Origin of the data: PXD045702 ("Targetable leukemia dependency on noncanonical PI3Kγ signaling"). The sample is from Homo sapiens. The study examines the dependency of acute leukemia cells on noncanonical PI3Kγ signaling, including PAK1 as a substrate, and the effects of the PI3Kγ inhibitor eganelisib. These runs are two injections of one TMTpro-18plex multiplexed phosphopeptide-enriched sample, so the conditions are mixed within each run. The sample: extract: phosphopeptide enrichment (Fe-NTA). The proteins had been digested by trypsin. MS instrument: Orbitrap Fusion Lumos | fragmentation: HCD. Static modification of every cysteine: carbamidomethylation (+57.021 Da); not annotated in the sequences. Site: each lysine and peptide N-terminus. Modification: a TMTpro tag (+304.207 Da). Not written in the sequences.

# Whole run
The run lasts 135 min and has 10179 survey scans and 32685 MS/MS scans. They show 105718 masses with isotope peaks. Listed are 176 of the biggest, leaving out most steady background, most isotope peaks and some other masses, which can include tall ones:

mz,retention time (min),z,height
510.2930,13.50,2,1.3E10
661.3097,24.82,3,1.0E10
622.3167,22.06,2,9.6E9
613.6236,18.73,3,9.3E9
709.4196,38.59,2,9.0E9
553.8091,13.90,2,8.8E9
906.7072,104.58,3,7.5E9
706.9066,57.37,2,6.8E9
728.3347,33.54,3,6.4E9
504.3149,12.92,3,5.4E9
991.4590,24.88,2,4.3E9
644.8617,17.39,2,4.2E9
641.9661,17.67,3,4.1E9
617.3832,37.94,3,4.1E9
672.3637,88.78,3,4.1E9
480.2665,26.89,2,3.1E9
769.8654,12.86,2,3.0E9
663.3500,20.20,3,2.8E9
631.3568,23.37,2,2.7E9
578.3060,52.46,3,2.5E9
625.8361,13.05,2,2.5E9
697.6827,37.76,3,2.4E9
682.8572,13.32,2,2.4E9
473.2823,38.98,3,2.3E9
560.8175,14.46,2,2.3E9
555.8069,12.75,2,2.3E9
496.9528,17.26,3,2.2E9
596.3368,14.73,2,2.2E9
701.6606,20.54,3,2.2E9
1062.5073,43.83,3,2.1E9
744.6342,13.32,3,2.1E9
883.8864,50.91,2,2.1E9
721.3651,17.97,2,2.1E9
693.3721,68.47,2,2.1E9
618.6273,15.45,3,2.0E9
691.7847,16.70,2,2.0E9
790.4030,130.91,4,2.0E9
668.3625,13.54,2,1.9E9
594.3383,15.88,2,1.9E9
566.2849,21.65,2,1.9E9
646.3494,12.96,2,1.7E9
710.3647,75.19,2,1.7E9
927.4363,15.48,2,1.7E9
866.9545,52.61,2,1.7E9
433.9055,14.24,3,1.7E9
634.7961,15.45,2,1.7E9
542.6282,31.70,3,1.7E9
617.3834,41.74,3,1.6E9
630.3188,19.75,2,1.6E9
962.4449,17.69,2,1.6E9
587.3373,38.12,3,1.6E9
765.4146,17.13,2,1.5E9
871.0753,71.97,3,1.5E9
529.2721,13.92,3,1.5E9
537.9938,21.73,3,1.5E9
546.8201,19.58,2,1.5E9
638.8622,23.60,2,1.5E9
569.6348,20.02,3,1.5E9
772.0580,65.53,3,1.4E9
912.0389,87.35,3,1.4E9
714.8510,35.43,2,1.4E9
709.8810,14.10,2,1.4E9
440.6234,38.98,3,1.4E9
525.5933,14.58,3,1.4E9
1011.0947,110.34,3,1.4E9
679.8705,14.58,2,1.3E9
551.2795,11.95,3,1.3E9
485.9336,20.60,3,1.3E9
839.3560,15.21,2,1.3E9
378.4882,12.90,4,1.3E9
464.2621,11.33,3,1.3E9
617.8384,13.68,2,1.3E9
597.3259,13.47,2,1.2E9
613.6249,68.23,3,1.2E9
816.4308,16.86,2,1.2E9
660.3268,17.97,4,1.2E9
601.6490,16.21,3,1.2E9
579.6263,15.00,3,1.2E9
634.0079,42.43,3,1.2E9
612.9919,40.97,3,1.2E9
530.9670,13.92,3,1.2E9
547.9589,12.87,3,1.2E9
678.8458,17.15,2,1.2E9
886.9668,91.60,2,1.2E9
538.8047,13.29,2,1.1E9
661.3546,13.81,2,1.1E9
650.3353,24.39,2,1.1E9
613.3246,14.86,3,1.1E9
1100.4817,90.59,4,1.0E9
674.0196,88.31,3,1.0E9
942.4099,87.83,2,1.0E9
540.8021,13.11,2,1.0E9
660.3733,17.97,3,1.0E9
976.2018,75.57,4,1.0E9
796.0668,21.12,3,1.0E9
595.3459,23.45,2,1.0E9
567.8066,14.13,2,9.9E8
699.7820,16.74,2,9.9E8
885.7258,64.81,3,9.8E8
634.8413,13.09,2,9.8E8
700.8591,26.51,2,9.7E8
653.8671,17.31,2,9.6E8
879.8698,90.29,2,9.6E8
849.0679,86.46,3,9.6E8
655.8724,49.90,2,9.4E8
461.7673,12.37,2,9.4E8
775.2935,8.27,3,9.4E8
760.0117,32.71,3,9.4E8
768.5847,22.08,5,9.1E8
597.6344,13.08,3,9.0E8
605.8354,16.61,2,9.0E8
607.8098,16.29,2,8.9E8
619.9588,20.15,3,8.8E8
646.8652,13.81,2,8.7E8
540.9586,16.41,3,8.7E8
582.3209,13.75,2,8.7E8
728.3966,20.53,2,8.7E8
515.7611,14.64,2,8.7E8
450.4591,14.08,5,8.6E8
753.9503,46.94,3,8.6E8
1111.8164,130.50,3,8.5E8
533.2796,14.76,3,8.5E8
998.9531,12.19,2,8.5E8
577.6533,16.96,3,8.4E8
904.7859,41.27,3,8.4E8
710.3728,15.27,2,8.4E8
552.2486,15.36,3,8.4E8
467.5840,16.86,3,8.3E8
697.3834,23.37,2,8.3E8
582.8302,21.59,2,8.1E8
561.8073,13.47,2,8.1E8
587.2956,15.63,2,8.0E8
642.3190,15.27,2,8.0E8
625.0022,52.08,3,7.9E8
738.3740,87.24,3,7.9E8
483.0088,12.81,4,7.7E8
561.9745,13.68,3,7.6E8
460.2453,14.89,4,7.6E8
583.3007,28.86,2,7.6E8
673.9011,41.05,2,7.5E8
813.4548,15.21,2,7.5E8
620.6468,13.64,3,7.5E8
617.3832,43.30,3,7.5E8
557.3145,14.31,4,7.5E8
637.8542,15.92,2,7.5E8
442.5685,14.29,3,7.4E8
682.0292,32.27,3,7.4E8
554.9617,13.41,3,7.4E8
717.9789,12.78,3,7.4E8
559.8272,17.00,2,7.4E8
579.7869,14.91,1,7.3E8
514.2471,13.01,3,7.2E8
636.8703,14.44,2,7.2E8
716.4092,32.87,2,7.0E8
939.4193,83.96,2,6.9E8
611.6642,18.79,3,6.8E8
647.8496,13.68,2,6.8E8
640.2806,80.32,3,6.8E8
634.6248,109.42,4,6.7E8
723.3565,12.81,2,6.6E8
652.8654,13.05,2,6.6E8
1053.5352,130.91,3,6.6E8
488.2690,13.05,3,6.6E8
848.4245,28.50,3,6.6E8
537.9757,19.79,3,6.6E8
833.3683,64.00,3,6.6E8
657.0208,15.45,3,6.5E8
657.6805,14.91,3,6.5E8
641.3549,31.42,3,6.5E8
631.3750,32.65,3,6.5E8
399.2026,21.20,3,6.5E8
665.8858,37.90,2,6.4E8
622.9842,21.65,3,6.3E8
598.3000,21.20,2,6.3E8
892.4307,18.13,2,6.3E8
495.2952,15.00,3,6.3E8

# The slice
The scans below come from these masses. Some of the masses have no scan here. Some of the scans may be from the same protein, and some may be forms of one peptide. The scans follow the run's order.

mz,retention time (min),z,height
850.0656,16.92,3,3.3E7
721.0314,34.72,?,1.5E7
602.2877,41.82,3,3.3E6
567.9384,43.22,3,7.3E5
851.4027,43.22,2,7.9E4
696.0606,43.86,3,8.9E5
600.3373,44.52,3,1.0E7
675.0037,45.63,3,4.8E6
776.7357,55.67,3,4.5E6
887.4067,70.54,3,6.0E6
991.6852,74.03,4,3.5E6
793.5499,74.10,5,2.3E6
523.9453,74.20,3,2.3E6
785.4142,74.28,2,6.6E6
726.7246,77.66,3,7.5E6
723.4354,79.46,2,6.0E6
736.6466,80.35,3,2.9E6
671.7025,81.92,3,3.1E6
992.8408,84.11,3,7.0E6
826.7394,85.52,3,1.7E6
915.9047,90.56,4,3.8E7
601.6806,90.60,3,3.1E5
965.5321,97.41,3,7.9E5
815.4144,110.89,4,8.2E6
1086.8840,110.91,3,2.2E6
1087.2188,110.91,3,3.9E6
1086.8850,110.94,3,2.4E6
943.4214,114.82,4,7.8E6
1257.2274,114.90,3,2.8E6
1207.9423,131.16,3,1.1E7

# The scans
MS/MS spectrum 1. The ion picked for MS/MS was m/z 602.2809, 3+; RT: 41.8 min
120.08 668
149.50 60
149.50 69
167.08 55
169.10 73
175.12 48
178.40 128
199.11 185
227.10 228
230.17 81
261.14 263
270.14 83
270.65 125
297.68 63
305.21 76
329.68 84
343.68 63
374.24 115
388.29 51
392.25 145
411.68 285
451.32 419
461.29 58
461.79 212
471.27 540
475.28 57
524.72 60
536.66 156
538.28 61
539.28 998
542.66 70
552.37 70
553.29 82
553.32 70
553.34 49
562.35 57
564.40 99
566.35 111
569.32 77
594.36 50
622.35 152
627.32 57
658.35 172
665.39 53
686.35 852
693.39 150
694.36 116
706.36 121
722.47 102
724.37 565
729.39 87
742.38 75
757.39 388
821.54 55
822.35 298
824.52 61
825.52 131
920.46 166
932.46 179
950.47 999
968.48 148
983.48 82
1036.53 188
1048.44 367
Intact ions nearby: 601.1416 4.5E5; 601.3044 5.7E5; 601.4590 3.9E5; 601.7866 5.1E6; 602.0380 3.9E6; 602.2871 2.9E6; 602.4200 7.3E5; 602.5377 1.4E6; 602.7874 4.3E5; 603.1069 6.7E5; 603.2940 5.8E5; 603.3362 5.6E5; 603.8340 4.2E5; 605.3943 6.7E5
Peaks accounted for: 175.12 [y1+ +R]; 471.27 [y5+]; 822.35 [y8+ +PSS(ph)]; 411.68 [y8++]; 1048.44 [y10+ +PE]; 524.72 [y10++]; 392.25 [b1+ +S]; 539.28 [b2+ +M(ox)]; 686.35 [b3+ +F]; 757.39 [b4+ +A]; 983.48 [b6+ +PE]; 270.65 [y6-H3PO4++]; 627.32 [y7-H3PO4+]; 724.37 [y8-H3PO4+]; 950.47 [y10-H3PO4+]; 475.28 [b2-CH4SO+]; 622.35 [b3-CH4SO+]; 693.39 [b4-CH4SO+]; 658.35 [a3+]; 729.39 [a4+]; 169.10 [int. AP]; 199.11 [int. PE-CO]; 227.10 [int. PE]; 120.08 [imm. F]; 305.21 [tag ion]
Sequence: SM(ox)FAPEPSS(ph)PGAAR (fairly high, 95%)
From: GTP-binding protein 1 (GTPBP1, O00178)

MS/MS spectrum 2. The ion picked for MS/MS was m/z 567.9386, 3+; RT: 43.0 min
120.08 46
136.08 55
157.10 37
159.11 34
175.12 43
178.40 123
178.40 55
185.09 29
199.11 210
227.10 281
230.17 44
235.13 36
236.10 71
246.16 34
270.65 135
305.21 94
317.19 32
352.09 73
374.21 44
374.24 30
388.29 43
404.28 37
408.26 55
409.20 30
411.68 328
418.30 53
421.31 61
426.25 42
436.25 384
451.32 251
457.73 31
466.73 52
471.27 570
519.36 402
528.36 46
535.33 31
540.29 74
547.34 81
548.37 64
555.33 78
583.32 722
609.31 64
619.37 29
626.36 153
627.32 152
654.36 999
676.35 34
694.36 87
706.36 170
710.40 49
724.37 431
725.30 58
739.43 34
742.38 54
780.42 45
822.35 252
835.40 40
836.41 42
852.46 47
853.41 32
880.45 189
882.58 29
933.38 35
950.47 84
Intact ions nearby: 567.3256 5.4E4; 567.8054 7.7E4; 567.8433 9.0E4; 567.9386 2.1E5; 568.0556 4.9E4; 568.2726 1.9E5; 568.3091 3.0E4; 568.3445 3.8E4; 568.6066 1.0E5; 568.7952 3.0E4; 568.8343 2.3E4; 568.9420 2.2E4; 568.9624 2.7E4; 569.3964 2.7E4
Compared with scan 1, the neutral mass is about 103.03 Da lighter. The peaks in common include scan 1's y1+, y5+, y8+ and y8++. Shifted by that mass: that scan's b2+ to 436.25 (b1+ here), b3+ to 583.32 (b2+ here), b4+ to 654.36 (b3+ here), b6+ to 880.45 (b5+ here).
Peaks accounted for: 175.12 [y1+ +R]; 246.16 [y2+ +A]; 317.19 [y3+ +A]; 374.21 [y4+ +G]; 471.27 [y5+ +P]; 725.30 [y7+ +SS(ph)]; 822.35 [y8+ +P]; 411.68 [y8++]; 436.25 [b1+ +M]; 583.32 [b2+ +F]; 654.36 [b3+ +A]; 880.45 [b5+ +PE]; 540.29 [y6-H3PO4+]; 270.65 [y6-H3PO4++]; 627.32 [y7-H3PO4+]; 724.37 [y8-H3PO4+]; 853.41 [y9-H3PO4+]; 933.38 [y9-H2O+]; 950.47 [y10-H3PO4+]; 408.26 [a1+]; 555.33 [a2+]; 626.36 [a3+]; 852.46 [a5+]; 157.10 [int. PS-CO]; 185.09 [int. PS]; 199.11 [int. PE-CO]; 227.10 [int. PE]; 352.09 [int. PSS(ph)]; 120.08 [imm. F]; 305.21 [tag ion]
Sequence: MFAPEPSS(ph)PGAAR (high, 98%)
From: GTP-binding protein 1 (GTPBP1, O00178)

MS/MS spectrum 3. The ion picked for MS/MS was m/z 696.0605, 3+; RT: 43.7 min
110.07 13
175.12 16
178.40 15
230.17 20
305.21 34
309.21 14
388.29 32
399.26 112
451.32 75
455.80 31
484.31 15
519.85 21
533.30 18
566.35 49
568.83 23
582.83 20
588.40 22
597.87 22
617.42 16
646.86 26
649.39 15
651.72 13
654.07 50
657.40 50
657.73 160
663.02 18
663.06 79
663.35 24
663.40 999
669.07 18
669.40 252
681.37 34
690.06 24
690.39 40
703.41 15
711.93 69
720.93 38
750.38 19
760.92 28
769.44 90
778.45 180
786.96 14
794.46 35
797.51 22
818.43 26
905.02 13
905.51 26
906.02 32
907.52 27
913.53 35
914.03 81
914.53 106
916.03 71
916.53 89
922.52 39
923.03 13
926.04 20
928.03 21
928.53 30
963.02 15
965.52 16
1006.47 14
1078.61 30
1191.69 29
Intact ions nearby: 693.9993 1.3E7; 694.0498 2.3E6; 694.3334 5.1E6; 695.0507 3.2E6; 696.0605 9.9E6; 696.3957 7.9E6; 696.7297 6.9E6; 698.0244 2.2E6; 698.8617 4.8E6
Peaks accounted for: 451.32 [y1+ +K]; 566.35 [y2+ +D]; 681.37 [y3+ +D]; 794.46 [y4+ +L]; 922.52 [y5+ +Q]; 1078.61 [y7+ +GV]; 1191.69 [y8+ +L]; 617.42 [b2+ +RR]; 309.21 [b2++]; 533.30 [b6++]; 582.83 [b7++ +V]; 646.86 [b8++ +Q]; 703.41 [b9++ +L]; 760.92 [b10++ +D]; 818.43 [b11++ +D]; 797.51 [b4-H3PO4+]; 399.26 [b4-H3PO4++]; 455.80 [b5-H3PO4++]; 484.31 [b6-H3PO4++]; 597.87 [b8-H3PO4++]; 711.93 [b10-H3PO4++]; 769.44 [b11-H3PO4++]; 663.40 [parent-H3PO4+++]; 690.06 [parent-H2O+++]; 690.39 [parent-NH3+++]; 305.21 [tag ion]
Sequence: RRPT(ph)LGVQLDDK (high, 99%)
From: THO complex subunit 5 (THOC5, Q13769)

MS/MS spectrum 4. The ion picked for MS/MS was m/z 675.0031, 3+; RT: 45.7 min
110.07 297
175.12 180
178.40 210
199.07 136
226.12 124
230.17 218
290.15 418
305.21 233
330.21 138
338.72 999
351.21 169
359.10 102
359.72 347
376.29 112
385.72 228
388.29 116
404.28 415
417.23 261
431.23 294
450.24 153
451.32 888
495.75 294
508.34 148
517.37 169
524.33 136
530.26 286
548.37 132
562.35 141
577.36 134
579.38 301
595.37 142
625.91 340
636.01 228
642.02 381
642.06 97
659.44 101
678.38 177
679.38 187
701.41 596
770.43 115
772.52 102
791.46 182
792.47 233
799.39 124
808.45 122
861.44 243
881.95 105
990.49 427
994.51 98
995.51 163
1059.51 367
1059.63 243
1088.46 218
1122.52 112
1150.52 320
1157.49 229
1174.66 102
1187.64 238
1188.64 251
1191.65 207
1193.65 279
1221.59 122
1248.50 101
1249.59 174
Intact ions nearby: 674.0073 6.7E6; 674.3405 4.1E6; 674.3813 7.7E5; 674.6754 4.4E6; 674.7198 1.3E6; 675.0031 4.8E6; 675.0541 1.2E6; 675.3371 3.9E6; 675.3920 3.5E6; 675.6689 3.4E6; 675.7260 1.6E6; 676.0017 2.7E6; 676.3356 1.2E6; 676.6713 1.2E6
Peaks accounted for: 451.32 [y1+ +K]; 579.38 [y2+ +Q]; 338.72 [y3++ +P]; 404.28 [b1+ +V]; 517.37 [b2+ +I]; 799.39 [b4+ +S(ph)D]; 1088.46 [b6+ +CE]; 1248.50 [b7+ +C]; 562.35 [y2-NH3+]; 330.21 [y3-NH3++]; 701.41 [b4-H3PO4+]; 861.44 [b5-H3PO4+]; 990.49 [b6-H3PO4+]; 1150.52 [b7-H3PO4+]; 1249.59 [b8-H3PO4+]; 376.29 [a1+]; 305.21 [tag ion]
Sequence: VIS(ph)DCECVPQK (high, 99%)
From: HAUS augmin-like complex subunit 6 (HAUS6, Q7Z4H7)
Likely also present: QLLLTADDR/2 at m/z 674.89, with 175.12 [y1+]; 290.15 [y2+]; 659.44 [b3+]; 772.52 [b4+]; 1059.63 [b7+]; 1174.66 [b8+]

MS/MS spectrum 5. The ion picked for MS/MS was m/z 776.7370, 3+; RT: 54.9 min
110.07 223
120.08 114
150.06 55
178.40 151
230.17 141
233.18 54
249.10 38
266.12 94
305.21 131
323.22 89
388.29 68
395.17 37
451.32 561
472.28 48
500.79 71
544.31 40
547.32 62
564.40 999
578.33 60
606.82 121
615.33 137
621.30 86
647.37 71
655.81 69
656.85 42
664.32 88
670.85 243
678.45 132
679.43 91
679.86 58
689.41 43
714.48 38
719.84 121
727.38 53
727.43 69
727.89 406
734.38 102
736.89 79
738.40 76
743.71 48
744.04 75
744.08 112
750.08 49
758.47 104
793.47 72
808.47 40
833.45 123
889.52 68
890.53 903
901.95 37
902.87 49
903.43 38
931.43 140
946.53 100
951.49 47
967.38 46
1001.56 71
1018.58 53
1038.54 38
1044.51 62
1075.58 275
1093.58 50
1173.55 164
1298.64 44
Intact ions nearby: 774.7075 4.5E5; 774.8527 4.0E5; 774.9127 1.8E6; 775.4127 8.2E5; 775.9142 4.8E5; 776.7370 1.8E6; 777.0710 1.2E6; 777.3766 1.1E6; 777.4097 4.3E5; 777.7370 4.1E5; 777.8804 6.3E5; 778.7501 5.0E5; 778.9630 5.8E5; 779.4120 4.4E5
Peaks accounted for: 451.32 [y1+ +K]; 564.40 [y2+ +I]; 678.45 [y3+ +N]; 793.47 [y4+ +D]; 890.53 [y5+ +P]; 1018.58 [y6+ +Q]; 578.33 [y7++ +H]; 931.43 [b5+]; 1044.51 [b6+ +L]; 1173.55 [b7+ +E]; 655.81 [b8++ +H]; 719.84 [b9++ +Q]; 1001.56 [y6-NH3+]; 500.79 [y6-H2O++]; 621.30 [b3-H3PO4+]; 734.38 [b4-H3PO4+]; 833.45 [b5-H3PO4+]; 946.53 [b6-H3PO4+]; 1075.58 [b7-H3PO4+]; 606.82 [b8-H3PO4++]; 670.85 [b9-H3PO4++]; 903.43 [a5+]; 744.08 [parent-H3PO4+++]; 266.12 [int. HQ]; 395.17 [int. EHQ]; 110.07 [imm. H]; 305.21 [tag ion]
Sequence: S(ph)CSLVLEHQPDNIK (medium, 65%); SCS(ph)LVLEHQPDNIK (very low, 30%)
Positional isomers that this scan does not fully resolve.
From: Peptidyl-prolyl cis-trans isomerase FKBP8 (FKBP8, Q14318)

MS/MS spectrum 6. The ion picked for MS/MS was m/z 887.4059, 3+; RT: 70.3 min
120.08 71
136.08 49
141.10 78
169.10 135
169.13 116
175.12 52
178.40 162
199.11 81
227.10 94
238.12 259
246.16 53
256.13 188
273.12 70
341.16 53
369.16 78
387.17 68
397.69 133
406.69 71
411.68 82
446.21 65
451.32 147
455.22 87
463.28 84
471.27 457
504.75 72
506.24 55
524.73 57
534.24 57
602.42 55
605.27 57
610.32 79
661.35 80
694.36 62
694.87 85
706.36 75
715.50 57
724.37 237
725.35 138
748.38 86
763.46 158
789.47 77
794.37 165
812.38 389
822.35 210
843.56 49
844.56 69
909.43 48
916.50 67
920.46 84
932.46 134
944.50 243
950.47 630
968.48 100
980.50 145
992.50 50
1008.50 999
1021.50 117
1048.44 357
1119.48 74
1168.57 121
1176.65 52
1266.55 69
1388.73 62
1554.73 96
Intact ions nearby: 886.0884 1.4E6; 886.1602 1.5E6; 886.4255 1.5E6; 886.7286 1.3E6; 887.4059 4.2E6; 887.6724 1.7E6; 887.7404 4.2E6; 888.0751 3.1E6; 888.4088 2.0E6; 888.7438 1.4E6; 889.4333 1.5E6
Compared with scan 1, the neutral mass is about 855.38 Da heavier. Recurring here: that scan's y1+, y5+, y8+, y8++, y10+ and y10++.
Peaks accounted for: 175.12 [y1+ +R]; 246.16 [y2+ +A]; 471.27 [y5+ +PGA]; 822.35 [y8+ +PSS(ph)]; 411.68 [y8++]; 1048.44 [y10+ +PE]; 524.73 [y10++]; 1119.48 [y11+ +A]; 1266.55 [y12+ +F]; 463.28 [b2+ +SA]; 610.32 [b3+ +M(ox)]; 725.35 [b4+ +D]; 812.38 [b5+ +S]; 909.43 [b6+ +P]; 1008.50 [b7+ +V]; 724.37 [y8-H3PO4+]; 950.47 [y10-H3PO4+]; 1021.50 [y11-H3PO4+]; 1168.57 [y12-H3PO4+]; 1554.73 [y16-H3PO4+]; 661.35 [b4-CH4SO+]; 748.38 [b5-CH4SO+]; 794.37 [b5-H2O+]; 944.50 [b7-CH4SO+]; 980.50 [a7+]; 141.10 [int. PA-CO]; 169.10 [int. PA]; 199.11 [int. PE-CO]; 227.10 [int. PE]; 238.12 [int. PAS-H2O]; 256.13 [int. PAS]; 387.17 [int. PASM]; 534.24 [int. PASMF]; 605.27 [int. PASMFA]; 120.08 [imm. F]
Sequence: SAM(ox)DSPVPASMFAPEPSS(ph)PGAAR (fairly high, 90%); SAM(ox)DSPVPASMFAPEPS(ph)SPGAAR (very low, 10%)
Positional isomers that this scan does not fully resolve.
From: GTP-binding protein 1 (GTPBP1, O00178)

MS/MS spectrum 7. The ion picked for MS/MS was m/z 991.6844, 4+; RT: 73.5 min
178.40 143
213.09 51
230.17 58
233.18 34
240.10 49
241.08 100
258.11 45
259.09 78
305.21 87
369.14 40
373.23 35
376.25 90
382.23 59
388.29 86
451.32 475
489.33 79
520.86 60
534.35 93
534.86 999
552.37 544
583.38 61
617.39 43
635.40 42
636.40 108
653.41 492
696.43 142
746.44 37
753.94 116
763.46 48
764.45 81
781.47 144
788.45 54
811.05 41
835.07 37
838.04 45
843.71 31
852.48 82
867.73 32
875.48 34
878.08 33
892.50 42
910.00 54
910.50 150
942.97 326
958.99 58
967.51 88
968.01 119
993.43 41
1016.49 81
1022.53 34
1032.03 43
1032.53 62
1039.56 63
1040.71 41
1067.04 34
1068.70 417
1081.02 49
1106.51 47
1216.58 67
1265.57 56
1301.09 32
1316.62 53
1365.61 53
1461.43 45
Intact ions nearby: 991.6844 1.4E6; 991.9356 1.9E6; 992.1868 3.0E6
Peaks accounted for: 451.32 [y1+ +K]; 552.37 [y2+ +T]; 653.41 [y3+ +T]; 781.47 [y4+ +Q]; 1039.56 [y6+ +EE]; 376.25 [b1+ +A]; 489.33 [b2+ +L]; 636.40 [b3+ +F]; 1068.70 [b4+ +K]; 534.86 [b4++]; 583.38 [b5++ +P]; 696.43 [b7++ +PE]; 753.94 [b8++ +D]; 958.99 [b11++ +S(ph)QD]; 1016.49 [b12++ +D]; 1081.02 [b13++ +E]; 534.35 [y2-H2O+]; 635.40 [y3-H2O+]; 763.46 [y4-H2O+]; 764.45 [y4-NH3+]; 382.23 [y4-H2O++]; 892.50 [y5-H2O+]; 1022.53 [y6-NH3+]; 788.45 [b9-H3PO4++]; 852.48 [b10-H3PO4++]; 910.00 [b11-H3PO4++]; 967.51 [b12-H3PO4++]; 1032.03 [b13-H3PO4++]; 1040.71 [a4+]; 240.10 [int. EQ-H2O]; 241.08 [int. EE-H2O]; 258.11 [int. EQ]; 259.09 [int. EE]; 305.21 [tag ion]; 968.01 [b12-H3PO4++ isotope]; 1032.53 [b13-H3PO4++ isotope]
Sequence: ALFKPPEDS(ph)QDDES(ph)DS(ph)DAEEEQTTK (high, 98%)
From: THO complex subunit 5 (THOC5, Q13769)

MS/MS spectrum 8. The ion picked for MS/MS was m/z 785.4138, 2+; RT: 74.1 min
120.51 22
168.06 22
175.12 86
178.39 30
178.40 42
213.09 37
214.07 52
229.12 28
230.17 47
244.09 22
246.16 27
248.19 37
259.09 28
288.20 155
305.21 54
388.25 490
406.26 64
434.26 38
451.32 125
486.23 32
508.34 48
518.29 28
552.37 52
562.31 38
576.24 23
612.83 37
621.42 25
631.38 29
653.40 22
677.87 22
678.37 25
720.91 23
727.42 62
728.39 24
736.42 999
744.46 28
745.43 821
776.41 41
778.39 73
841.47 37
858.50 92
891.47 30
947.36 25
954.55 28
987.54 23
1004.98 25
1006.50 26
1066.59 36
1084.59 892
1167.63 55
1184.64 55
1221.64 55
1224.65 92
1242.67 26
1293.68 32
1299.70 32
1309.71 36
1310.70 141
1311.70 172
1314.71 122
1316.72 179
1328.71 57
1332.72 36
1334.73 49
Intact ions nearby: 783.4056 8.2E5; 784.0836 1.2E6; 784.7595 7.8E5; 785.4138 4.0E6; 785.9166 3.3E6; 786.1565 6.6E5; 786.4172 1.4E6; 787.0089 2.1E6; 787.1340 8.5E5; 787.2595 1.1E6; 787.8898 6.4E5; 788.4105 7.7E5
Peaks accounted for: 175.12 [y1+ +R]; 288.20 [y2+ +I]; 518.29 [y4+ +TE]; 631.38 [y5+ +I]; 744.46 [y6+ +L]; 858.50 [y7+ +N]; 987.54 [y8+ +E]; 1084.59 [y9+ +P]; 486.23 [b1+ +T(ph)]; 1066.59 [y9-H2O+]; 728.39 [b4-H3PO4+]; 841.47 [b5-H3PO4+]; 954.55 [b6-H3PO4+]; 1184.64 [b8-H3PO4+]; 736.42 [parent-H3PO4++]; 776.41 [parent-H2O++]; 244.09 [int. EN]; 305.21 [tag ion]
Sequence: T(ph)PENLITEIR (high, 99%)
From: HAUS augmin-like complex subunit 6 (HAUS6, Q7Z4H7)

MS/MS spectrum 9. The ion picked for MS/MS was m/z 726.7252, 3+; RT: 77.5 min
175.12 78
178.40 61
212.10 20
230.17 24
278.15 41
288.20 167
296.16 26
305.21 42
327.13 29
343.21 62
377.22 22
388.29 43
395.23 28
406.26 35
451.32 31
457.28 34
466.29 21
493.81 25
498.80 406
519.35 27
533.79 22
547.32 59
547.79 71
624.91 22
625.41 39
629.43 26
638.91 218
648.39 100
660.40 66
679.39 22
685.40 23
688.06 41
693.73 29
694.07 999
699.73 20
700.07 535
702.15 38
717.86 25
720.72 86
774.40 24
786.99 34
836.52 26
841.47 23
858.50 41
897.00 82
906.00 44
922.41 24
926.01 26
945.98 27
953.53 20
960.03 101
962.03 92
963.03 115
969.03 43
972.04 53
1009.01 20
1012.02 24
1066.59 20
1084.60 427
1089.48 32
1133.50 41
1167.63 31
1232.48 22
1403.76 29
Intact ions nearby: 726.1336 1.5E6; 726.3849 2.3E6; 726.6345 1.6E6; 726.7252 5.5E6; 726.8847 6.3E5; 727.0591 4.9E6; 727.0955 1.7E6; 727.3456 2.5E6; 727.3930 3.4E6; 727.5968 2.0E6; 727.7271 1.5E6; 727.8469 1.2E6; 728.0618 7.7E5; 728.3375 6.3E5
Compared with scan 8, the neutral mass is about 608.34 Da heavier. Recurring here: scan 8's y1+, y2+, y7+ and y9+.
Peaks accounted for: 175.12 [y1+ +R]; 288.20 [y2+ +I]; 858.50 [y7+]; 1084.60 [y9+ +PE]; 547.32 [b2+ +NQ]; 660.40 [b3+ +I]; 457.28 [b5++ +PR]; 547.79 [b6++ +T(ph)]; 717.86 [b9++ +PEN]; 774.40 [b10++ +L]; 945.98 [b13++ +ITE]; 841.47 [y7-NH3+]; 1066.59 [y9-H2O+]; 1167.63 [y10-H3PO4+]; 498.80 [b6-H3PO4++]; 897.00 [b13-H3PO4++]; 694.07 [parent-H3PO4+++]; 720.72 [parent-H2O+++]; 305.21 [tag ion]
Sequence: NQIPRT(ph)PENLITEIR (high, 99%)
From: HAUS augmin-like complex subunit 6 (HAUS6, Q7Z4H7)

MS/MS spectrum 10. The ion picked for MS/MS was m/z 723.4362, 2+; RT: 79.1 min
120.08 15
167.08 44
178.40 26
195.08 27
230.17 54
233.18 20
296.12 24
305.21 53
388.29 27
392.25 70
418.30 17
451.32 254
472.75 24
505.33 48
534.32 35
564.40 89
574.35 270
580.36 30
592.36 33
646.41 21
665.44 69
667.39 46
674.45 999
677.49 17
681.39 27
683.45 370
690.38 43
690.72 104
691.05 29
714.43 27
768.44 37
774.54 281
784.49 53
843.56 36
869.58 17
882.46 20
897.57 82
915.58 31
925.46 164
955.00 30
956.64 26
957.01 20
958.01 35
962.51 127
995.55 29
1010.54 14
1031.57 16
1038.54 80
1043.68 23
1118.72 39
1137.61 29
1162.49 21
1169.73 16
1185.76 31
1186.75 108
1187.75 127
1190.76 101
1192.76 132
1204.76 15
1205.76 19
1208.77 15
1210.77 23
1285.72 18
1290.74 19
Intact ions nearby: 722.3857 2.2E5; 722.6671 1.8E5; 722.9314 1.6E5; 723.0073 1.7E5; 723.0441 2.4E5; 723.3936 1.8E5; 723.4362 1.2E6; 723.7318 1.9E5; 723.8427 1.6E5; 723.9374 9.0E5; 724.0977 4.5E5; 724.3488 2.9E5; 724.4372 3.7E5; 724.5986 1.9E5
Peaks accounted for: 451.32 [y1+ +K]; 564.40 [y2+ +I]; 677.49 [y3+ +L]; 774.54 [y4+ +P]; 392.25 [b1+ +S]; 505.33 [b2+ +L]; 882.46 [b5+ +S(ph)PL]; 995.55 [b6+ +I]; 843.56 [y5-H3PO4+]; 956.64 [y6-H3PO4+]; 574.35 [b3-H3PO4+]; 784.49 [b5-H3PO4+]; 897.57 [b6-H3PO4+]; 674.45 [parent-H3PO4++]; 714.43 [parent-H2O++]; 305.21 [tag ion]
Sequence: SLS(ph)PLIK (high, 99%)
From: HAUS augmin-like complex subunit 6 (HAUS6, Q7Z4H7)

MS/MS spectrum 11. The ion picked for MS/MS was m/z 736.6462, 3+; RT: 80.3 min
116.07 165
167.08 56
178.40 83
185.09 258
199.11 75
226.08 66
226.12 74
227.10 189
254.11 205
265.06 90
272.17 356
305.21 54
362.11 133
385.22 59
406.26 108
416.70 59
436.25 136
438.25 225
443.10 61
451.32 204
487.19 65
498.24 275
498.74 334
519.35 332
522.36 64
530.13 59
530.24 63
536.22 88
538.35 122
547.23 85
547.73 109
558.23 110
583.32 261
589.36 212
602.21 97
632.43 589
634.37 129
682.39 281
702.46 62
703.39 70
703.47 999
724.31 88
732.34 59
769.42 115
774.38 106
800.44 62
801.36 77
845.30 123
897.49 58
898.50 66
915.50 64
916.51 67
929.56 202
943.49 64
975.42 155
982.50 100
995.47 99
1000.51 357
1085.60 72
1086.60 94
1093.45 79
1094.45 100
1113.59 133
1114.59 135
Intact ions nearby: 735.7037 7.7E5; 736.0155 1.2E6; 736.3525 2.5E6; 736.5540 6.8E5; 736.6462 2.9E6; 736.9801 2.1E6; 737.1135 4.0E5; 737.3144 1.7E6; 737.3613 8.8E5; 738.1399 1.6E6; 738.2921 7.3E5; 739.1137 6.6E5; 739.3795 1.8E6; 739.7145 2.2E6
Peaks accounted for: 116.07 [y1+ +P]; 443.10 [y3+ +CS(ph)]; 530.13 [y4+ +S]; 406.26 [b1+ +T]; 519.35 [b2+ +L]; 632.43 [b3+ +L]; 703.47 [b4+ +A]; 929.56 [b6+ +PE]; 185.09 [y2-H3PO4+]; 265.06 [y2-H2O+]; 487.19 [int. PEME]; 602.21 [int. PEMED]; 305.21 [tag ion]
Sequence: TLLAPEMEDNEMSCS(ph)P (fairly high, 95%)
From: tRNA (cytidine(32)/guanosine(34)-2'-O)-methyltransferase (FTSJ1, Q9UET6)

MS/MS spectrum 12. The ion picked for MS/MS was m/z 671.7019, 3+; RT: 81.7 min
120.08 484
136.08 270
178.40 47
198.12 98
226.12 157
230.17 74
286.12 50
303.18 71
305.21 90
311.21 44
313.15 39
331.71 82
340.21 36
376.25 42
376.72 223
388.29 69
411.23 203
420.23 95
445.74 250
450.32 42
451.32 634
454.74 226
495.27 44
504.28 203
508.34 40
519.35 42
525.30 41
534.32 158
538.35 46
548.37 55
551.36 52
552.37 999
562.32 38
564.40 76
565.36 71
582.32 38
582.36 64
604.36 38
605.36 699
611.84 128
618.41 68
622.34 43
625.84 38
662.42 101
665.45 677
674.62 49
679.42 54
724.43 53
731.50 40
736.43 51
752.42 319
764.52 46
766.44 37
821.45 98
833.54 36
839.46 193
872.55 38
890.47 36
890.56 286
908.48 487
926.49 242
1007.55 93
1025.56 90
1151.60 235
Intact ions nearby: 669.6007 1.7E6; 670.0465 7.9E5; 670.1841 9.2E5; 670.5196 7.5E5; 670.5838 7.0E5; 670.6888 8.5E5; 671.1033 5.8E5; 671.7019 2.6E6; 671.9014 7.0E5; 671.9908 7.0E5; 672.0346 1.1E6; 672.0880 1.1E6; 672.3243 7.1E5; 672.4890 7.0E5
Peaks accounted for: 451.32 [y1+ +K]; 552.37 [y2+ +T]; 665.45 [y3+ +I]; 764.52 [y4+ +V]; 376.25 [b1+ +A]; 534.32 [b3+ +SA]; 605.36 [b4+ +A]; 752.42 [b5+ +F]; 839.46 [b6+ +S]; 926.49 [b7+ +S]; 1025.56 [b8+ +V]; 833.54 [y5-H3PO4+]; 890.56 [y6-H3PO4+]; 622.34 [y9-H2O++]; 821.45 [b6-H2O+]; 908.48 [b7-H2O+]; 1007.55 [b8-H2O+]; 1151.60 [b10-H3PO4+]; 724.43 [a5+]; 120.08 [imm. F]; 305.21 [tag ion]
Sequence: ASAAFSSVGS(ph)VITK (high, 98%)
From: Tumor protein D52 (TPD52, P55327)

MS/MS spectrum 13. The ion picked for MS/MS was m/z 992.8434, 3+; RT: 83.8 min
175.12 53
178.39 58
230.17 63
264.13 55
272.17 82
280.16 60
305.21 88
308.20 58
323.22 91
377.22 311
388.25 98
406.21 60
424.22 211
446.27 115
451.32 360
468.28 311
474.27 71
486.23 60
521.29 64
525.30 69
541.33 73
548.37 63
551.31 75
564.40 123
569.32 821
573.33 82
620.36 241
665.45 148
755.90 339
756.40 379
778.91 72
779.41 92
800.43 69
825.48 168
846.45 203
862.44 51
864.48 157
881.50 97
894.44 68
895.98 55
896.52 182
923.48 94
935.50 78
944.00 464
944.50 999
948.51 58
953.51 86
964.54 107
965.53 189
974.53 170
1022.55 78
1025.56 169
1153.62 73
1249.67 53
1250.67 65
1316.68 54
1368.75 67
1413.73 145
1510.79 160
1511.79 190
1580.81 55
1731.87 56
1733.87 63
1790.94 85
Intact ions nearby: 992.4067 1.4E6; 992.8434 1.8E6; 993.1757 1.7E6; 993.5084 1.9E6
Peaks accounted for: 451.32 [y1+ +K]; 564.40 [y2+ +L]; 665.45 [y3+ +T]; 825.48 [y4+ +C]; 896.52 [y5+ +A]; 1025.56 [y6+ +E]; 1153.62 [y7+ +Q]; 1316.68 [y8+ +Y]; 1413.73 [y9+ +P]; 1510.79 [y10+ +P]; 755.90 [y10++]; 468.28 [b1+ +Y]; 569.32 [b2+ +T]; 864.48 [b5+ +PPT]; 944.00 [y14-H3PO4++]; 551.31 [b2-H2O+]; 974.53 [b6-H2O+]; 1368.75 [b10-H3PO4+]; 541.33 [a2+]; 308.20 [int. PPI]; 424.22 [int. PPTQ]; 486.23 [int. PPYQ]; 305.21 [tag ion]; 756.40 [y10++ isotope]; 944.50 [y14-H3PO4++ isotope]; 1511.79 [y10+ isotope]
Sequence: YTPPTQPPIS(ph)PPYQEACTLK (high, 98%)
From: tRNA (cytidine(32)/guanosine(34)-2'-O)-methyltransferase (FTSJ1, Q9UET6)

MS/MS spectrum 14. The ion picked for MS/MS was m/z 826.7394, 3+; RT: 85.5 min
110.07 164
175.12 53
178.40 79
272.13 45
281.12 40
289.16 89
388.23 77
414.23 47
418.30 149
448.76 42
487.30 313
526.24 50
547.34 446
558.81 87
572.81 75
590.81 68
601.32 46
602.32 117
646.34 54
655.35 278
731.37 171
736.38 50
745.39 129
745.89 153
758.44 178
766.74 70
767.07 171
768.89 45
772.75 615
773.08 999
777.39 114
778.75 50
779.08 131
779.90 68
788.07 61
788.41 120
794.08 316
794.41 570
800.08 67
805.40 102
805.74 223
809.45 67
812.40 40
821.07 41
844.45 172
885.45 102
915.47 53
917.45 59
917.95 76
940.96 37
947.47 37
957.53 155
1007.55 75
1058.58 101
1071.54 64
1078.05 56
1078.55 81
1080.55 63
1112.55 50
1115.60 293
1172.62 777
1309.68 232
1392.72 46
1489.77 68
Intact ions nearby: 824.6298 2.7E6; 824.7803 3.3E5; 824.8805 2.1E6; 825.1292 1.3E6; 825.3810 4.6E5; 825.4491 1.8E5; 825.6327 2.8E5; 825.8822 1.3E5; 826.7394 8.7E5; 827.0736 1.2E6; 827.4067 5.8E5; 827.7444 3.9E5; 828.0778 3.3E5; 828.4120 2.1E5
Peaks accounted for: 175.12 [y1+ +R]; 289.16 [y3+ +GG]; 388.23 [y4+ +V]; 487.30 [y5+ +V]; 602.32 [y6+ +D]; 731.37 [y7+ +E]; 844.45 [y8+ +L]; 957.53 [y9+ +L]; 1058.58 [y10+ +T]; 1115.60 [y11+ +G]; 1172.62 [y12+ +G]; 1309.68 [y13+ +H]; 655.35 [y13++]; 777.39 [y15++ +PM(ox)]; 418.30 [b1+ +L]; 547.34 [b2+ +E]; 758.44 [b4+ +PN]; 272.13 [y3-NH3+]; 646.34 [y13-H2O++]; 1392.72 [y14-CH4SO+]; 1489.77 [y15-CH4SO+]; 745.39 [y15-CH4SO++]; 917.45 [y18-H3PO4++]; 1071.54 [b7-H3PO4+]; 768.89 [b12-H3PO4++]; 947.47 [b15-H3PO4++]; 794.08 [parent-H3PO4+++]; 805.40 [parent-CH4SO+++]; 821.07 [parent-NH3+++]; 110.07 [imm. H]; 745.89 [y15-CH4SO++ isotope]; 794.41 [parent-H3PO4+++ isotope]; 805.74 [parent-CH4SO+++ isotope]; 917.95 [y18-H3PO4++ isotope]
Sequence: LEPNS(ph)PM(ox)HGGTLLEDVVGGR (high, 99%)
From: HAUS augmin-like complex subunit 6 (HAUS6, Q7Z4H7)

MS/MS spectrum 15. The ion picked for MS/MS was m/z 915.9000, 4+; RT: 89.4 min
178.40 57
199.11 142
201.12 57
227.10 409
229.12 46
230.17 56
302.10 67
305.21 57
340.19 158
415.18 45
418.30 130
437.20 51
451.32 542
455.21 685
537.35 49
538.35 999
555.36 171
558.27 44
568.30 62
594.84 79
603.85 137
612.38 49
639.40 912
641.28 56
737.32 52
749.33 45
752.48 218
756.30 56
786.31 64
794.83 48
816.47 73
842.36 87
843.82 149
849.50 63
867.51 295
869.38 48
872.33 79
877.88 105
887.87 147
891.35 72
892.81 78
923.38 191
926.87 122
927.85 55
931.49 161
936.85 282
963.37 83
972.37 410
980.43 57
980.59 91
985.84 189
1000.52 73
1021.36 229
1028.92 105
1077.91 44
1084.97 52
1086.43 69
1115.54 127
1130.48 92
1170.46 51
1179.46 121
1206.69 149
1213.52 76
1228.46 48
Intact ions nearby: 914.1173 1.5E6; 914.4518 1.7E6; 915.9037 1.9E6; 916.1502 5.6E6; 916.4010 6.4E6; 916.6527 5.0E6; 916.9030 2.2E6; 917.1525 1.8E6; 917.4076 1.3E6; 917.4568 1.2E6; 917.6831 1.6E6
Peaks accounted for: 451.32 [y1+ +K]; 538.35 [y2+ +S]; 639.40 [y3+ +T]; 752.48 [y4+ +L]; 867.51 [y5+ +D]; 980.59 [y6+ +L]; 1206.69 [y8+ +PE]; 603.85 [y8++]; 418.30 [b1+ +L]; 555.36 [b2+ +H]; 612.38 [b3+ +G]; 816.47 [b5+ +GF]; 931.49 [b6+ +D]; 1213.52 [b8+ +S(ph)D]; 892.81 [b12++]; 985.84 [b14++ +GE]; 1021.36 [b15++ +A]; 1077.91 [b16++ +L]; 849.50 [y5-H2O+]; 594.84 [y8-H2O++]; 537.35 [b2-H2O+]; 1000.52 [b7-H3PO4+]; 1115.54 [b8-H3PO4+]; 558.27 [b8-H3PO4++]; 786.31 [b11-H3PO4++]; 843.82 [b12-H3PO4++]; 872.33 [b13-H3PO4++]; 936.85 [b14-H3PO4++]; 972.37 [b15-H3PO4++]; 1028.92 [b16-H3PO4++]; 199.11 [int. EP-CO]; 201.12 [int. LD-CO]; 227.10 [int. EP]; 229.12 [int. LD]; 302.10 [int. EDG]; 340.19 [int. PEL]; 455.21 [int. PELD]; 568.30 [int. PELDL]; 305.21 [tag ion]
Sequence: LHGGFDS(ph)DCS(ph)EDGEALNGEPELDLTSK (high, 99%)
From: GTP-binding protein 1 (GTPBP1, O00178)

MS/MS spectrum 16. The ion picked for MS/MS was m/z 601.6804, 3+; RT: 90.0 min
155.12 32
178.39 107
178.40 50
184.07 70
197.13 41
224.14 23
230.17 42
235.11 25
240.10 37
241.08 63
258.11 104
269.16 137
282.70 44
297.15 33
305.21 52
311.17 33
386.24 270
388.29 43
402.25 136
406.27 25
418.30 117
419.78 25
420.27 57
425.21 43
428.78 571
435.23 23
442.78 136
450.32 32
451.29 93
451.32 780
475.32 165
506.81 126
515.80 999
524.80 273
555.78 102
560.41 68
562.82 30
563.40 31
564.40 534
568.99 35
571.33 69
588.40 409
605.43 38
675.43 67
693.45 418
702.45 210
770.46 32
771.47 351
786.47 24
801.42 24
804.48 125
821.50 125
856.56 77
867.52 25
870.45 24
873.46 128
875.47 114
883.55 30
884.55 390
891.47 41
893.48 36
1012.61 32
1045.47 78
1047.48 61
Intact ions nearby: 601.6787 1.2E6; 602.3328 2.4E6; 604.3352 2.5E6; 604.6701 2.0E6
Peaks accounted for: 451.32 [y1+ +K]; 564.40 [y2+ +L]; 282.70 [y2++]; 693.45 [y3+ +E]; 821.50 [y4+ +Q]; 418.30 [b1+ +L]; 475.32 [b2+ +G]; 588.40 [b3+ +I]; 702.45 [b4+ +N]; 675.43 [y3-H2O+]; 804.48 [y4-NH3+]; 402.25 [y4-H2O++]; 771.47 [b5-H3PO4+]; 884.55 [b6-H3PO4+]; 1012.61 [b7-H3PO4+]; 560.41 [a3+]; 240.10 [int. QE-H2O]; 258.11 [int. QE]; 305.21 [tag ion]
Sequence: LGINS(ph)LQELK (high, 99%)
From: Tumor protein D52 (TPD52, P55327)

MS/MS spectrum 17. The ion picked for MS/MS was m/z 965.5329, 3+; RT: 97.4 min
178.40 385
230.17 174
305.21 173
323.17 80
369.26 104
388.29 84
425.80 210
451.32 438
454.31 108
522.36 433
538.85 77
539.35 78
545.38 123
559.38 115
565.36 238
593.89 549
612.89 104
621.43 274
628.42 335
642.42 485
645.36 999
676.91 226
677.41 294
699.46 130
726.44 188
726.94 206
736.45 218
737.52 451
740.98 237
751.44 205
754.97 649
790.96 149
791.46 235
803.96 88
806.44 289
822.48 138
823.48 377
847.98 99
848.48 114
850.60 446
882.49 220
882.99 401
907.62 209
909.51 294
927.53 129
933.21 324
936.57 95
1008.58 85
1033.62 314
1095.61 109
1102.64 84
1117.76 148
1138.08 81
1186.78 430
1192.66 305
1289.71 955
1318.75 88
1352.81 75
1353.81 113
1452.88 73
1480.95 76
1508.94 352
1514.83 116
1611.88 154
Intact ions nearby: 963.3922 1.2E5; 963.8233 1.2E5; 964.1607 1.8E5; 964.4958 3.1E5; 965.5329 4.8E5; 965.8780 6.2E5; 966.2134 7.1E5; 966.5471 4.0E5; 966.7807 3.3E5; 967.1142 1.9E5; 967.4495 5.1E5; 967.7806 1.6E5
Peaks accounted for: 451.32 [y1+ +K]; 522.36 [y2+ +A]; 621.43 [y3+ +V]; 736.45 [y4+ +D]; 823.48 [y5+ +S]; 936.57 [y6+ +L]; 1033.62 [y7+ +P]; 737.52 [b1+ +K]; 369.26 [b1++]; 850.60 [b2+ +I]; 425.80 [b2++]; 538.85 [b4++ +PE]; 1352.81 [b6+ +FE]; 676.91 [b6++]; 726.44 [b7++ +V]; 790.96 [b8++ +E]; 847.98 [b9++ +N]; 1102.64 [y8-H3PO4+]; 882.49 [b10-H3PO4++]; 305.21 [tag ion]; 539.35 [b4++ isotope]; 677.41 [b6++ isotope]; 726.94 [b7++ isotope]; 791.46 [b8++ isotope]; 848.48 [b9++ isotope]; 882.99 [b10-H3PO4++ isotope]; 1353.81 [b6+ isotope]
Sequence: KIPEFEVENS(ph)PLSDVAK (high, 99%)
From: HAUS augmin-like complex subunit 6 (HAUS6, Q7Z4H7)

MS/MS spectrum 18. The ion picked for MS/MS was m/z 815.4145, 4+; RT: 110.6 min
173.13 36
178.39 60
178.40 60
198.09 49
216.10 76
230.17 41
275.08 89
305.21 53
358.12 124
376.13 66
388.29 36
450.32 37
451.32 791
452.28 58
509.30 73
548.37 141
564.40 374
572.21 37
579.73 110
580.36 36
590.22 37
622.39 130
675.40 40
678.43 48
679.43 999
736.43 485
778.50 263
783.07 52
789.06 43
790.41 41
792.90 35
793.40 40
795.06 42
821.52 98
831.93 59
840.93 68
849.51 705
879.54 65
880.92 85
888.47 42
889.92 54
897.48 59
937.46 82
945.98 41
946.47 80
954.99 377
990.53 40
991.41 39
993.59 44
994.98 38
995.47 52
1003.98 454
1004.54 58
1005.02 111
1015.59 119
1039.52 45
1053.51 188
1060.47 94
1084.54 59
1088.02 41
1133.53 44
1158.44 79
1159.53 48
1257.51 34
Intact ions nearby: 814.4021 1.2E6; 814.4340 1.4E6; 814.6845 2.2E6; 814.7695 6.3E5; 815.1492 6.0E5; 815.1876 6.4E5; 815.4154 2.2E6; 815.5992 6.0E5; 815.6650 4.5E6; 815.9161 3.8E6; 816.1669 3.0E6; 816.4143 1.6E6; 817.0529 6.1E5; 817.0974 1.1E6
Peaks accounted for: 451.32 [y1+ +K]; 564.40 [y2+ +I]; 679.43 [y3+ +D]; 778.50 [y4+ +V]; 879.54 [y5+ +T]; 993.59 [y6+ +N]; 452.28 [b1+ +F]; 509.30 [b2+ +G]; 622.39 [b3+ +I]; 736.43 [b4+ +N]; 849.51 [b5+ +I]; 889.92 [b13++]; 946.47 [b14++ +I]; 1003.98 [b15++ +D]; 1053.51 [b16++ +V]; 1133.53 [b17++ +C]; 1015.59 [b7-H3PO4+]; 790.41 [b12-H3PO4++]; 840.93 [b13-H3PO4++]; 880.92 [b13-H2O++]; 897.48 [b14-H3PO4++]; 937.46 [b14-H2O++]; 954.99 [b15-H3PO4++]; 994.98 [b15-H2O++]; 995.47 [b15-NH3++]; 1084.54 [b17-H3PO4++]; 821.52 [a5+]; 198.09 [int. NT-H2O]; 216.10 [int. NT]; 275.08 [int. CN]; 358.12 [int. CNT-H2O]; 376.13 [int. CNT]; 305.21 [tag ion]
Sequence: FGINIPS(ph)PEHSNTIDVCNTVDIK (fairly high, 85%); FGINIPSPEHS(ph)NTIDVCNTVDIK (very low, 10%)
Positional isomers that this scan does not fully resolve.
From: E3 ubiquitin-protein ligase MSL2 (MSL2, Q9HCI7)

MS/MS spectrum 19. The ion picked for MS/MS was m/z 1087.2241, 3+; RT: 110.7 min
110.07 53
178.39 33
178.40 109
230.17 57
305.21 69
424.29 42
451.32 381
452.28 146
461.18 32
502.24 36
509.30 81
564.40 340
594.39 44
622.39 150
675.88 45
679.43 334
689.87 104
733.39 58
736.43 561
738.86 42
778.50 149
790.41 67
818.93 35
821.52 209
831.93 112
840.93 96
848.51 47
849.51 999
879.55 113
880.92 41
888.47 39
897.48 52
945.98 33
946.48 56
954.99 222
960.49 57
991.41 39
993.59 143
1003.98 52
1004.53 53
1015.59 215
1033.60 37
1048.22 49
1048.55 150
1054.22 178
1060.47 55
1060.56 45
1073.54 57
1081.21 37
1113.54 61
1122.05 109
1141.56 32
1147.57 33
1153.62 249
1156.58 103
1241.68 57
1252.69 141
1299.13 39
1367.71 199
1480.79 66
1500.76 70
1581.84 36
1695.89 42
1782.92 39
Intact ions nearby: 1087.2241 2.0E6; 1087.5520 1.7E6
Peaks accounted for: 451.32 [y1+ +K]; 564.40 [y2+ +I]; 679.43 [y3+ +D]; 778.50 [y4+ +V]; 879.55 [y5+ +T]; 993.59 [y6+ +N]; 1153.62 [y7+ +C]; 1252.69 [y8+ +V]; 1367.71 [y9+ +D]; 1480.79 [y10+ +I]; 1581.84 [y11+ +T]; 1695.89 [y12+ +N]; 1782.92 [y13+ +S]; 960.49 [y14++ +H]; 1073.54 [y16++ +PE]; 452.28 [b1+ +F]; 509.30 [b2+ +G]; 622.39 [b3+ +I]; 736.43 [b4+ +N]; 849.51 [b5+ +I]; 738.86 [b10++]; 1003.98 [b15++]; 1156.58 [y18-H3PO4++]; 1015.59 [b7-H3PO4+]; 1241.68 [b9-H3PO4+]; 689.87 [b10-H3PO4++]; 733.39 [b11-H3PO4++]; 790.41 [b12-H3PO4++]; 840.93 [b13-H3PO4++]; 880.92 [b13-H2O++]; 897.48 [b14-H3PO4++]; 954.99 [b15-H3PO4++]; 1004.53 [b16-H3PO4++]; 1141.56 [b18-H3PO4++]; 1299.13 [b21-H3PO4++]; 424.29 [a1+]; 594.39 [a3+]; 821.52 [a5+]; 1054.22 [parent-H3PO4+++]; 1081.21 [parent-NH3+++]; 110.07 [imm. H]; 305.21 [tag ion]
Sequence: FGINIPS(ph)PEHSNTIDVCNTVDIK isolated at M+1 (fairly high, 90%)
From: E3 ubiquitin-protein ligase MSL2 (MSL2, Q9HCI7)

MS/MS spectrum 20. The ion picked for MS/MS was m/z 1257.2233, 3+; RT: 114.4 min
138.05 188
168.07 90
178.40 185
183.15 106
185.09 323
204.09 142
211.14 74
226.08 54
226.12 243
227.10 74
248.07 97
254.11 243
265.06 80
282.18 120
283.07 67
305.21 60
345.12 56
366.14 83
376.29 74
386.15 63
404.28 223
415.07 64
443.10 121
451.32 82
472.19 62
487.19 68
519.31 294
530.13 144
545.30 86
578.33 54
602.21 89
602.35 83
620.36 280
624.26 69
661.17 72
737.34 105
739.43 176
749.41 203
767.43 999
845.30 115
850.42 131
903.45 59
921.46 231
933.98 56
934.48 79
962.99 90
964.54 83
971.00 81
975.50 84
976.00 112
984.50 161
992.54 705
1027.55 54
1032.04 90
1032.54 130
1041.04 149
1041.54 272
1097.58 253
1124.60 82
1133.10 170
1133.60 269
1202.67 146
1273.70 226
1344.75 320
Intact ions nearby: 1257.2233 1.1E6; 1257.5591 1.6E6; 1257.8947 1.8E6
Peaks accounted for: 283.07 [y2+ +S(ph)P]; 443.10 [y3+ +C]; 530.13 [y4+ +S]; 661.17 [y5+ +M]; 404.28 [b1+ +V]; 519.31 [b2+ +D]; 620.36 [b3+ +T]; 767.43 [b4+ +F]; 992.54 [b6+ +PQ]; 1202.67 [b8+ +PL]; 1273.70 [b9+ +A]; 1344.75 [b10+ +A]; 933.98 [b14++]; 984.50 [b15++ +T]; 1041.04 [b16++ +L]; 1097.58 [b17++ +L]; 1133.10 [b18++ +A]; 185.09 [y2-H3PO4+]; 265.06 [y2-H2O+]; 345.12 [y3-H3PO4+]; 602.35 [b3-H2O+]; 749.41 [b4-H2O+]; 976.00 [b15-NH3++]; 1032.04 [b16-H2O++]; 1032.54 [b16-NH3++]; 1124.60 [b18-NH3++]; 376.29 [a1+]; 739.43 [a4+]; 964.54 [a6+]; 183.15 [int. PL-CO]; 211.14 [int. PL]; 226.12 [int. PQ]; 227.10 [int. PE]; 248.07 [int. SC]; 282.18 [int. PLA]; 386.15 [int. PQC]; 415.07 [int. SCS(ph)]; 487.19 [int. PEME]; 578.33 [int. PQPLAA]; 602.21 [int. PEMED]; 624.26 [int. PQCHT]; 737.34 [int. PQCHTL]; 305.21 [tag ion]; 934.48 [b14++ isotope]; 1041.54 [b16++ isotope]; 1133.60 [b18++ isotope]
Sequence: VDTFPQPLAAPQCHTLLAPEMEDNEMSCS(ph)P (high, 98%)
From: tRNA (cytidine(32)/guanosine(34)-2'-O)-methyltransferase (FTSJ1, Q9UET6)

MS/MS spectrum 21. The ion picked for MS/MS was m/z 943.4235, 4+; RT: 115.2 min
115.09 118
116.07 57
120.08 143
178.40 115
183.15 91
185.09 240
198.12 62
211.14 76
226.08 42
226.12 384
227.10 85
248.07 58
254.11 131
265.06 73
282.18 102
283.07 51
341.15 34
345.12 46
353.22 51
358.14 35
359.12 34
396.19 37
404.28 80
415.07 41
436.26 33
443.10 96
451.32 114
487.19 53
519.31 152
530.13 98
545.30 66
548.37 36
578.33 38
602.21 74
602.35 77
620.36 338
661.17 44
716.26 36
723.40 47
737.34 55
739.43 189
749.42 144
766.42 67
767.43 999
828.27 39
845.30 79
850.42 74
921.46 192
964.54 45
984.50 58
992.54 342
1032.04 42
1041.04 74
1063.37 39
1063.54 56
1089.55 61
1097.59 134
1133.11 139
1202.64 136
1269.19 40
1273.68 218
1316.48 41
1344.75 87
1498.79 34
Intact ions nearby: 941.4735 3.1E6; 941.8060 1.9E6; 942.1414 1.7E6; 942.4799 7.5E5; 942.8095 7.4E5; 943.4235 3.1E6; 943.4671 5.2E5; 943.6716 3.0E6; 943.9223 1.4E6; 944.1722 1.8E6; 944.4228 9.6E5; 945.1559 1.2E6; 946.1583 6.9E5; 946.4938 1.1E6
Peaks accounted for: 116.07 [y1+ +P]; 283.07 [y2+ +S(ph)]; 443.10 [y3+ +C]; 530.13 [y4+ +S]; 661.17 [y5+ +M]; 404.28 [b1+ +V]; 519.31 [b2+ +D]; 620.36 [b3+ +T]; 767.43 [b4+ +F]; 992.54 [b6+ +PQ]; 1344.75 [b10+]; 984.50 [b15++]; 1041.04 [b16++ +L]; 1097.59 [b17++ +L]; 1133.11 [b18++ +A]; 185.09 [y2-H3PO4+]; 265.06 [y2-H2O+]; 345.12 [y3-H3PO4+]; 602.35 [b3-H2O+]; 749.42 [b4-H2O+]; 1032.04 [b16-H2O++]; 739.43 [a4+]; 964.54 [a6+]; 183.15 [int. PL-CO]; 198.12 [int. PQ-CO]; 211.14 [int. PL]; 226.12 [int. PQ]; 227.10 [int. PE]; 248.07 [int. SC]; 282.18 [int. PLA]; 353.22 [int. PLAA]; 358.14 [int. PEM]; 359.12 [int. EDN]; 415.07 [int. SCS(ph)]; 436.26 [int. PQPL]; 487.19 [int. PEME]; 578.33 [int. PQPLAA]; 602.21 [int. PEMED]; 716.26 [int. PEMEDN]; 737.34 [int. PQCHTL]; 120.08 [imm. F]
Sequence: VDTFPQPLAAPQCHTLLAPEMEDNEMSCS(ph)P isolated at M+1 (high, 98%)
From: tRNA (cytidine(32)/guanosine(34)-2'-O)-methyltransferase (FTSJ1, Q9UET6)

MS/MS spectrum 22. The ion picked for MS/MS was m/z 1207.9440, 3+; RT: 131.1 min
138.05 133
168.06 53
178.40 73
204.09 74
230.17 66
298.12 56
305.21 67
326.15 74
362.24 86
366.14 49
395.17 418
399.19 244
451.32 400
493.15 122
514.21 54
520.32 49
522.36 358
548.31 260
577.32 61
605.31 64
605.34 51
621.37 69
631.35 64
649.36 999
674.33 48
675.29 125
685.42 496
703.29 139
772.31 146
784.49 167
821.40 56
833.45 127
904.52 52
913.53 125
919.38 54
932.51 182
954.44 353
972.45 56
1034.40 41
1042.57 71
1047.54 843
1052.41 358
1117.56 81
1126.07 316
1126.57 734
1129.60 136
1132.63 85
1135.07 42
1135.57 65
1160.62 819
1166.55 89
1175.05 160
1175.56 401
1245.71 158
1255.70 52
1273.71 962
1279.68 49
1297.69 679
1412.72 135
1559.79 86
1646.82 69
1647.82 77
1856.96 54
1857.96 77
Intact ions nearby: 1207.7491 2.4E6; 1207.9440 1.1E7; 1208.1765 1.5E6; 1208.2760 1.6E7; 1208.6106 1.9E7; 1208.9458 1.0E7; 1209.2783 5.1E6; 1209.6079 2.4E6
Peaks accounted for: 451.32 [y1+ +K]; 522.36 [y2+ +A]; 685.42 [y3+ +Y]; 784.49 [y4+ +V]; 913.53 [y5+ +E]; 1042.57 [y6+ +E]; 1129.60 [y7+ +S]; 1297.69 [y9+ +PA]; 1412.72 [y10+ +D]; 1559.79 [y11+ +F]; 1646.82 [y12+ +S]; 1856.96 [y14+ +PL]; 1175.05 [y18++]; 362.24 [b1+ +G]; 548.31 [b2+ +W]; 649.36 [b3+ +T]; 833.45 [b5+ +PS]; 932.51 [b6+ +V]; 1047.54 [b7+ +D]; 1160.62 [b8+ +L]; 1273.71 [b9+ +L]; 1279.68 [y9-H2O+]; 1126.07 [y18-H3PO4++]; 1166.55 [y18-NH3++]; 631.35 [b3-H2O+]; 1255.70 [b9-H2O+]; 520.32 [a2+]; 621.37 [a3+]; 904.52 [a6+]; 1132.63 [a8+]; 1245.71 [a9+]; 326.15 [int. PPM]; 399.19 [int. PSVD]; 493.15 [int. PPMS(ph)]; 514.21 [int. PASEE]; 703.29 [int. PPMS(ph)PL]; 305.21 [tag ion]; 1126.57 [y18-H3PO4++ isotope]; 1175.56 [y18++ isotope]; 1647.82 [y12+ isotope]; 1857.96 [y14+ isotope]
Sequence: GWTPSVDLLPPMS(ph)PLSFDPASEEVYAK (high, 98%)
From: HAUS augmin-like complex subunit 6 (HAUS6, Q7Z4H7)

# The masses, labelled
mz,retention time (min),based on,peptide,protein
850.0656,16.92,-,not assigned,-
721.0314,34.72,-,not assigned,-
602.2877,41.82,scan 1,SM(ox)FAPEPSS(ph)PGAAR,GTPBP1
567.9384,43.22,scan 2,MFAPEPSS(ph)PGAAR,GTPBP1
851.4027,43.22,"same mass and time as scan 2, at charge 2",MFAPEPSS(ph)PGAAR,GTPBP1
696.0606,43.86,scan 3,RRPT(ph)LGVQLDDK,THOC5
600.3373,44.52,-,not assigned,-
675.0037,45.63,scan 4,VIS(ph)DCECVPQK,HAUS6
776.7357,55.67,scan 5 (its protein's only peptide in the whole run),S(ph)CSLVLEHQPDNIK (site uncertain),FKBP8 (rests on one peptide)
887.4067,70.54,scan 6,SAM(ox)DSPVPASMFAPEPSS(ph)PGAAR (site uncertain),GTPBP1
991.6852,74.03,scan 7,ALFKPPEDS(ph)QDDES(ph)DS(ph)DAEEEQTTK,THOC5
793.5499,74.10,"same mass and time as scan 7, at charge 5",ALFKPPEDS(ph)QDDES(ph)DS(ph)DAEEEQTTK,THOC5
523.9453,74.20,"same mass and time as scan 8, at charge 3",T(ph)PENLITEIR,HAUS6
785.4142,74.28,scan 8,T(ph)PENLITEIR,HAUS6
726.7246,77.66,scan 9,NQIPRT(ph)PENLITEIR,HAUS6
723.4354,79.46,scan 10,SLS(ph)PLIK,HAUS6
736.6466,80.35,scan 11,TLLAPEMEDNEMSCS(ph)P,FTSJ1
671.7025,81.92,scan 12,ASAAFSSVGS(ph)VITK,TPD52
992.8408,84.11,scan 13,YTPPTQPPIS(ph)PPYQEACTLK,FTSJ1
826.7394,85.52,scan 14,LEPNS(ph)PM(ox)HGGTLLEDVVGGR,HAUS6
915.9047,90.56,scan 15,LHGGFDS(ph)DCS(ph)EDGEALNGEPELDLTSK,GTPBP1
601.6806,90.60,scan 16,LGINS(ph)LQELK,TPD52
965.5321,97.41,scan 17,KIPEFEVENS(ph)PLSDVAK,HAUS6
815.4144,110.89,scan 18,FGINIPS(ph)PEHSNTIDVCNTVDIK (site uncertain),MSL2
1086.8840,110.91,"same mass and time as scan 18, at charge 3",FGINIPS(ph)PEHSNTIDVCNTVDIK (site uncertain),MSL2
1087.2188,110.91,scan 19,FGINIPS(ph)PEHSNTIDVCNTVDIK isolated at M+1,MSL2
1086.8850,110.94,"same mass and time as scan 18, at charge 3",FGINIPS(ph)PEHSNTIDVCNTVDIK (site uncertain),MSL2
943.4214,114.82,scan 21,VDTFPQPLAAPQCHTLLAPEMEDNEMSCS(ph)P isolated at M+1,FTSJ1
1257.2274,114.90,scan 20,VDTFPQPLAAPQCHTLLAPEMEDNEMSCS(ph)P,FTSJ1
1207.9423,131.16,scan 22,GWTPSVDLLPPMS(ph)PLSFDPASEEVYAK,HAUS6

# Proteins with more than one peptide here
- Scans 1, 2, 6 and 15: 4 peptides of GTP-binding protein 1 (GTPBP1, O00178). These scans cover residues 8-30 and 38-64 of its 669 residues.
- Scans 3 and 7: 2 peptides of THO complex subunit 5 (THOC5, Q13769). These scans cover residues 299-323 and 325-336 of its 683 residues.
- Scans 4, 8, 9, 10, 14, 17 and 22: 7 peptides of HAUS augmin-like complex subunit 6 (HAUS6, Q7Z4H7). These scans cover residues 394-420, 498-514, 579-593, 658-668, 801-820 and 906-912 of its 955 residues.
- Scans 11, 13, 20 and 21: 3 peptides of tRNA (cytidine(32)/guanosine(34)-2'-O)-methyltransferase (FTSJ1, Q9UET6). These scans cover residues 262-281 and 300-329 of its 329 residues.
- Scans 12 and 16: 2 peptides of Tumor protein D52 (TPD52, P55327). These scans cover residues 111-120 and 150-163 of its 224 residues.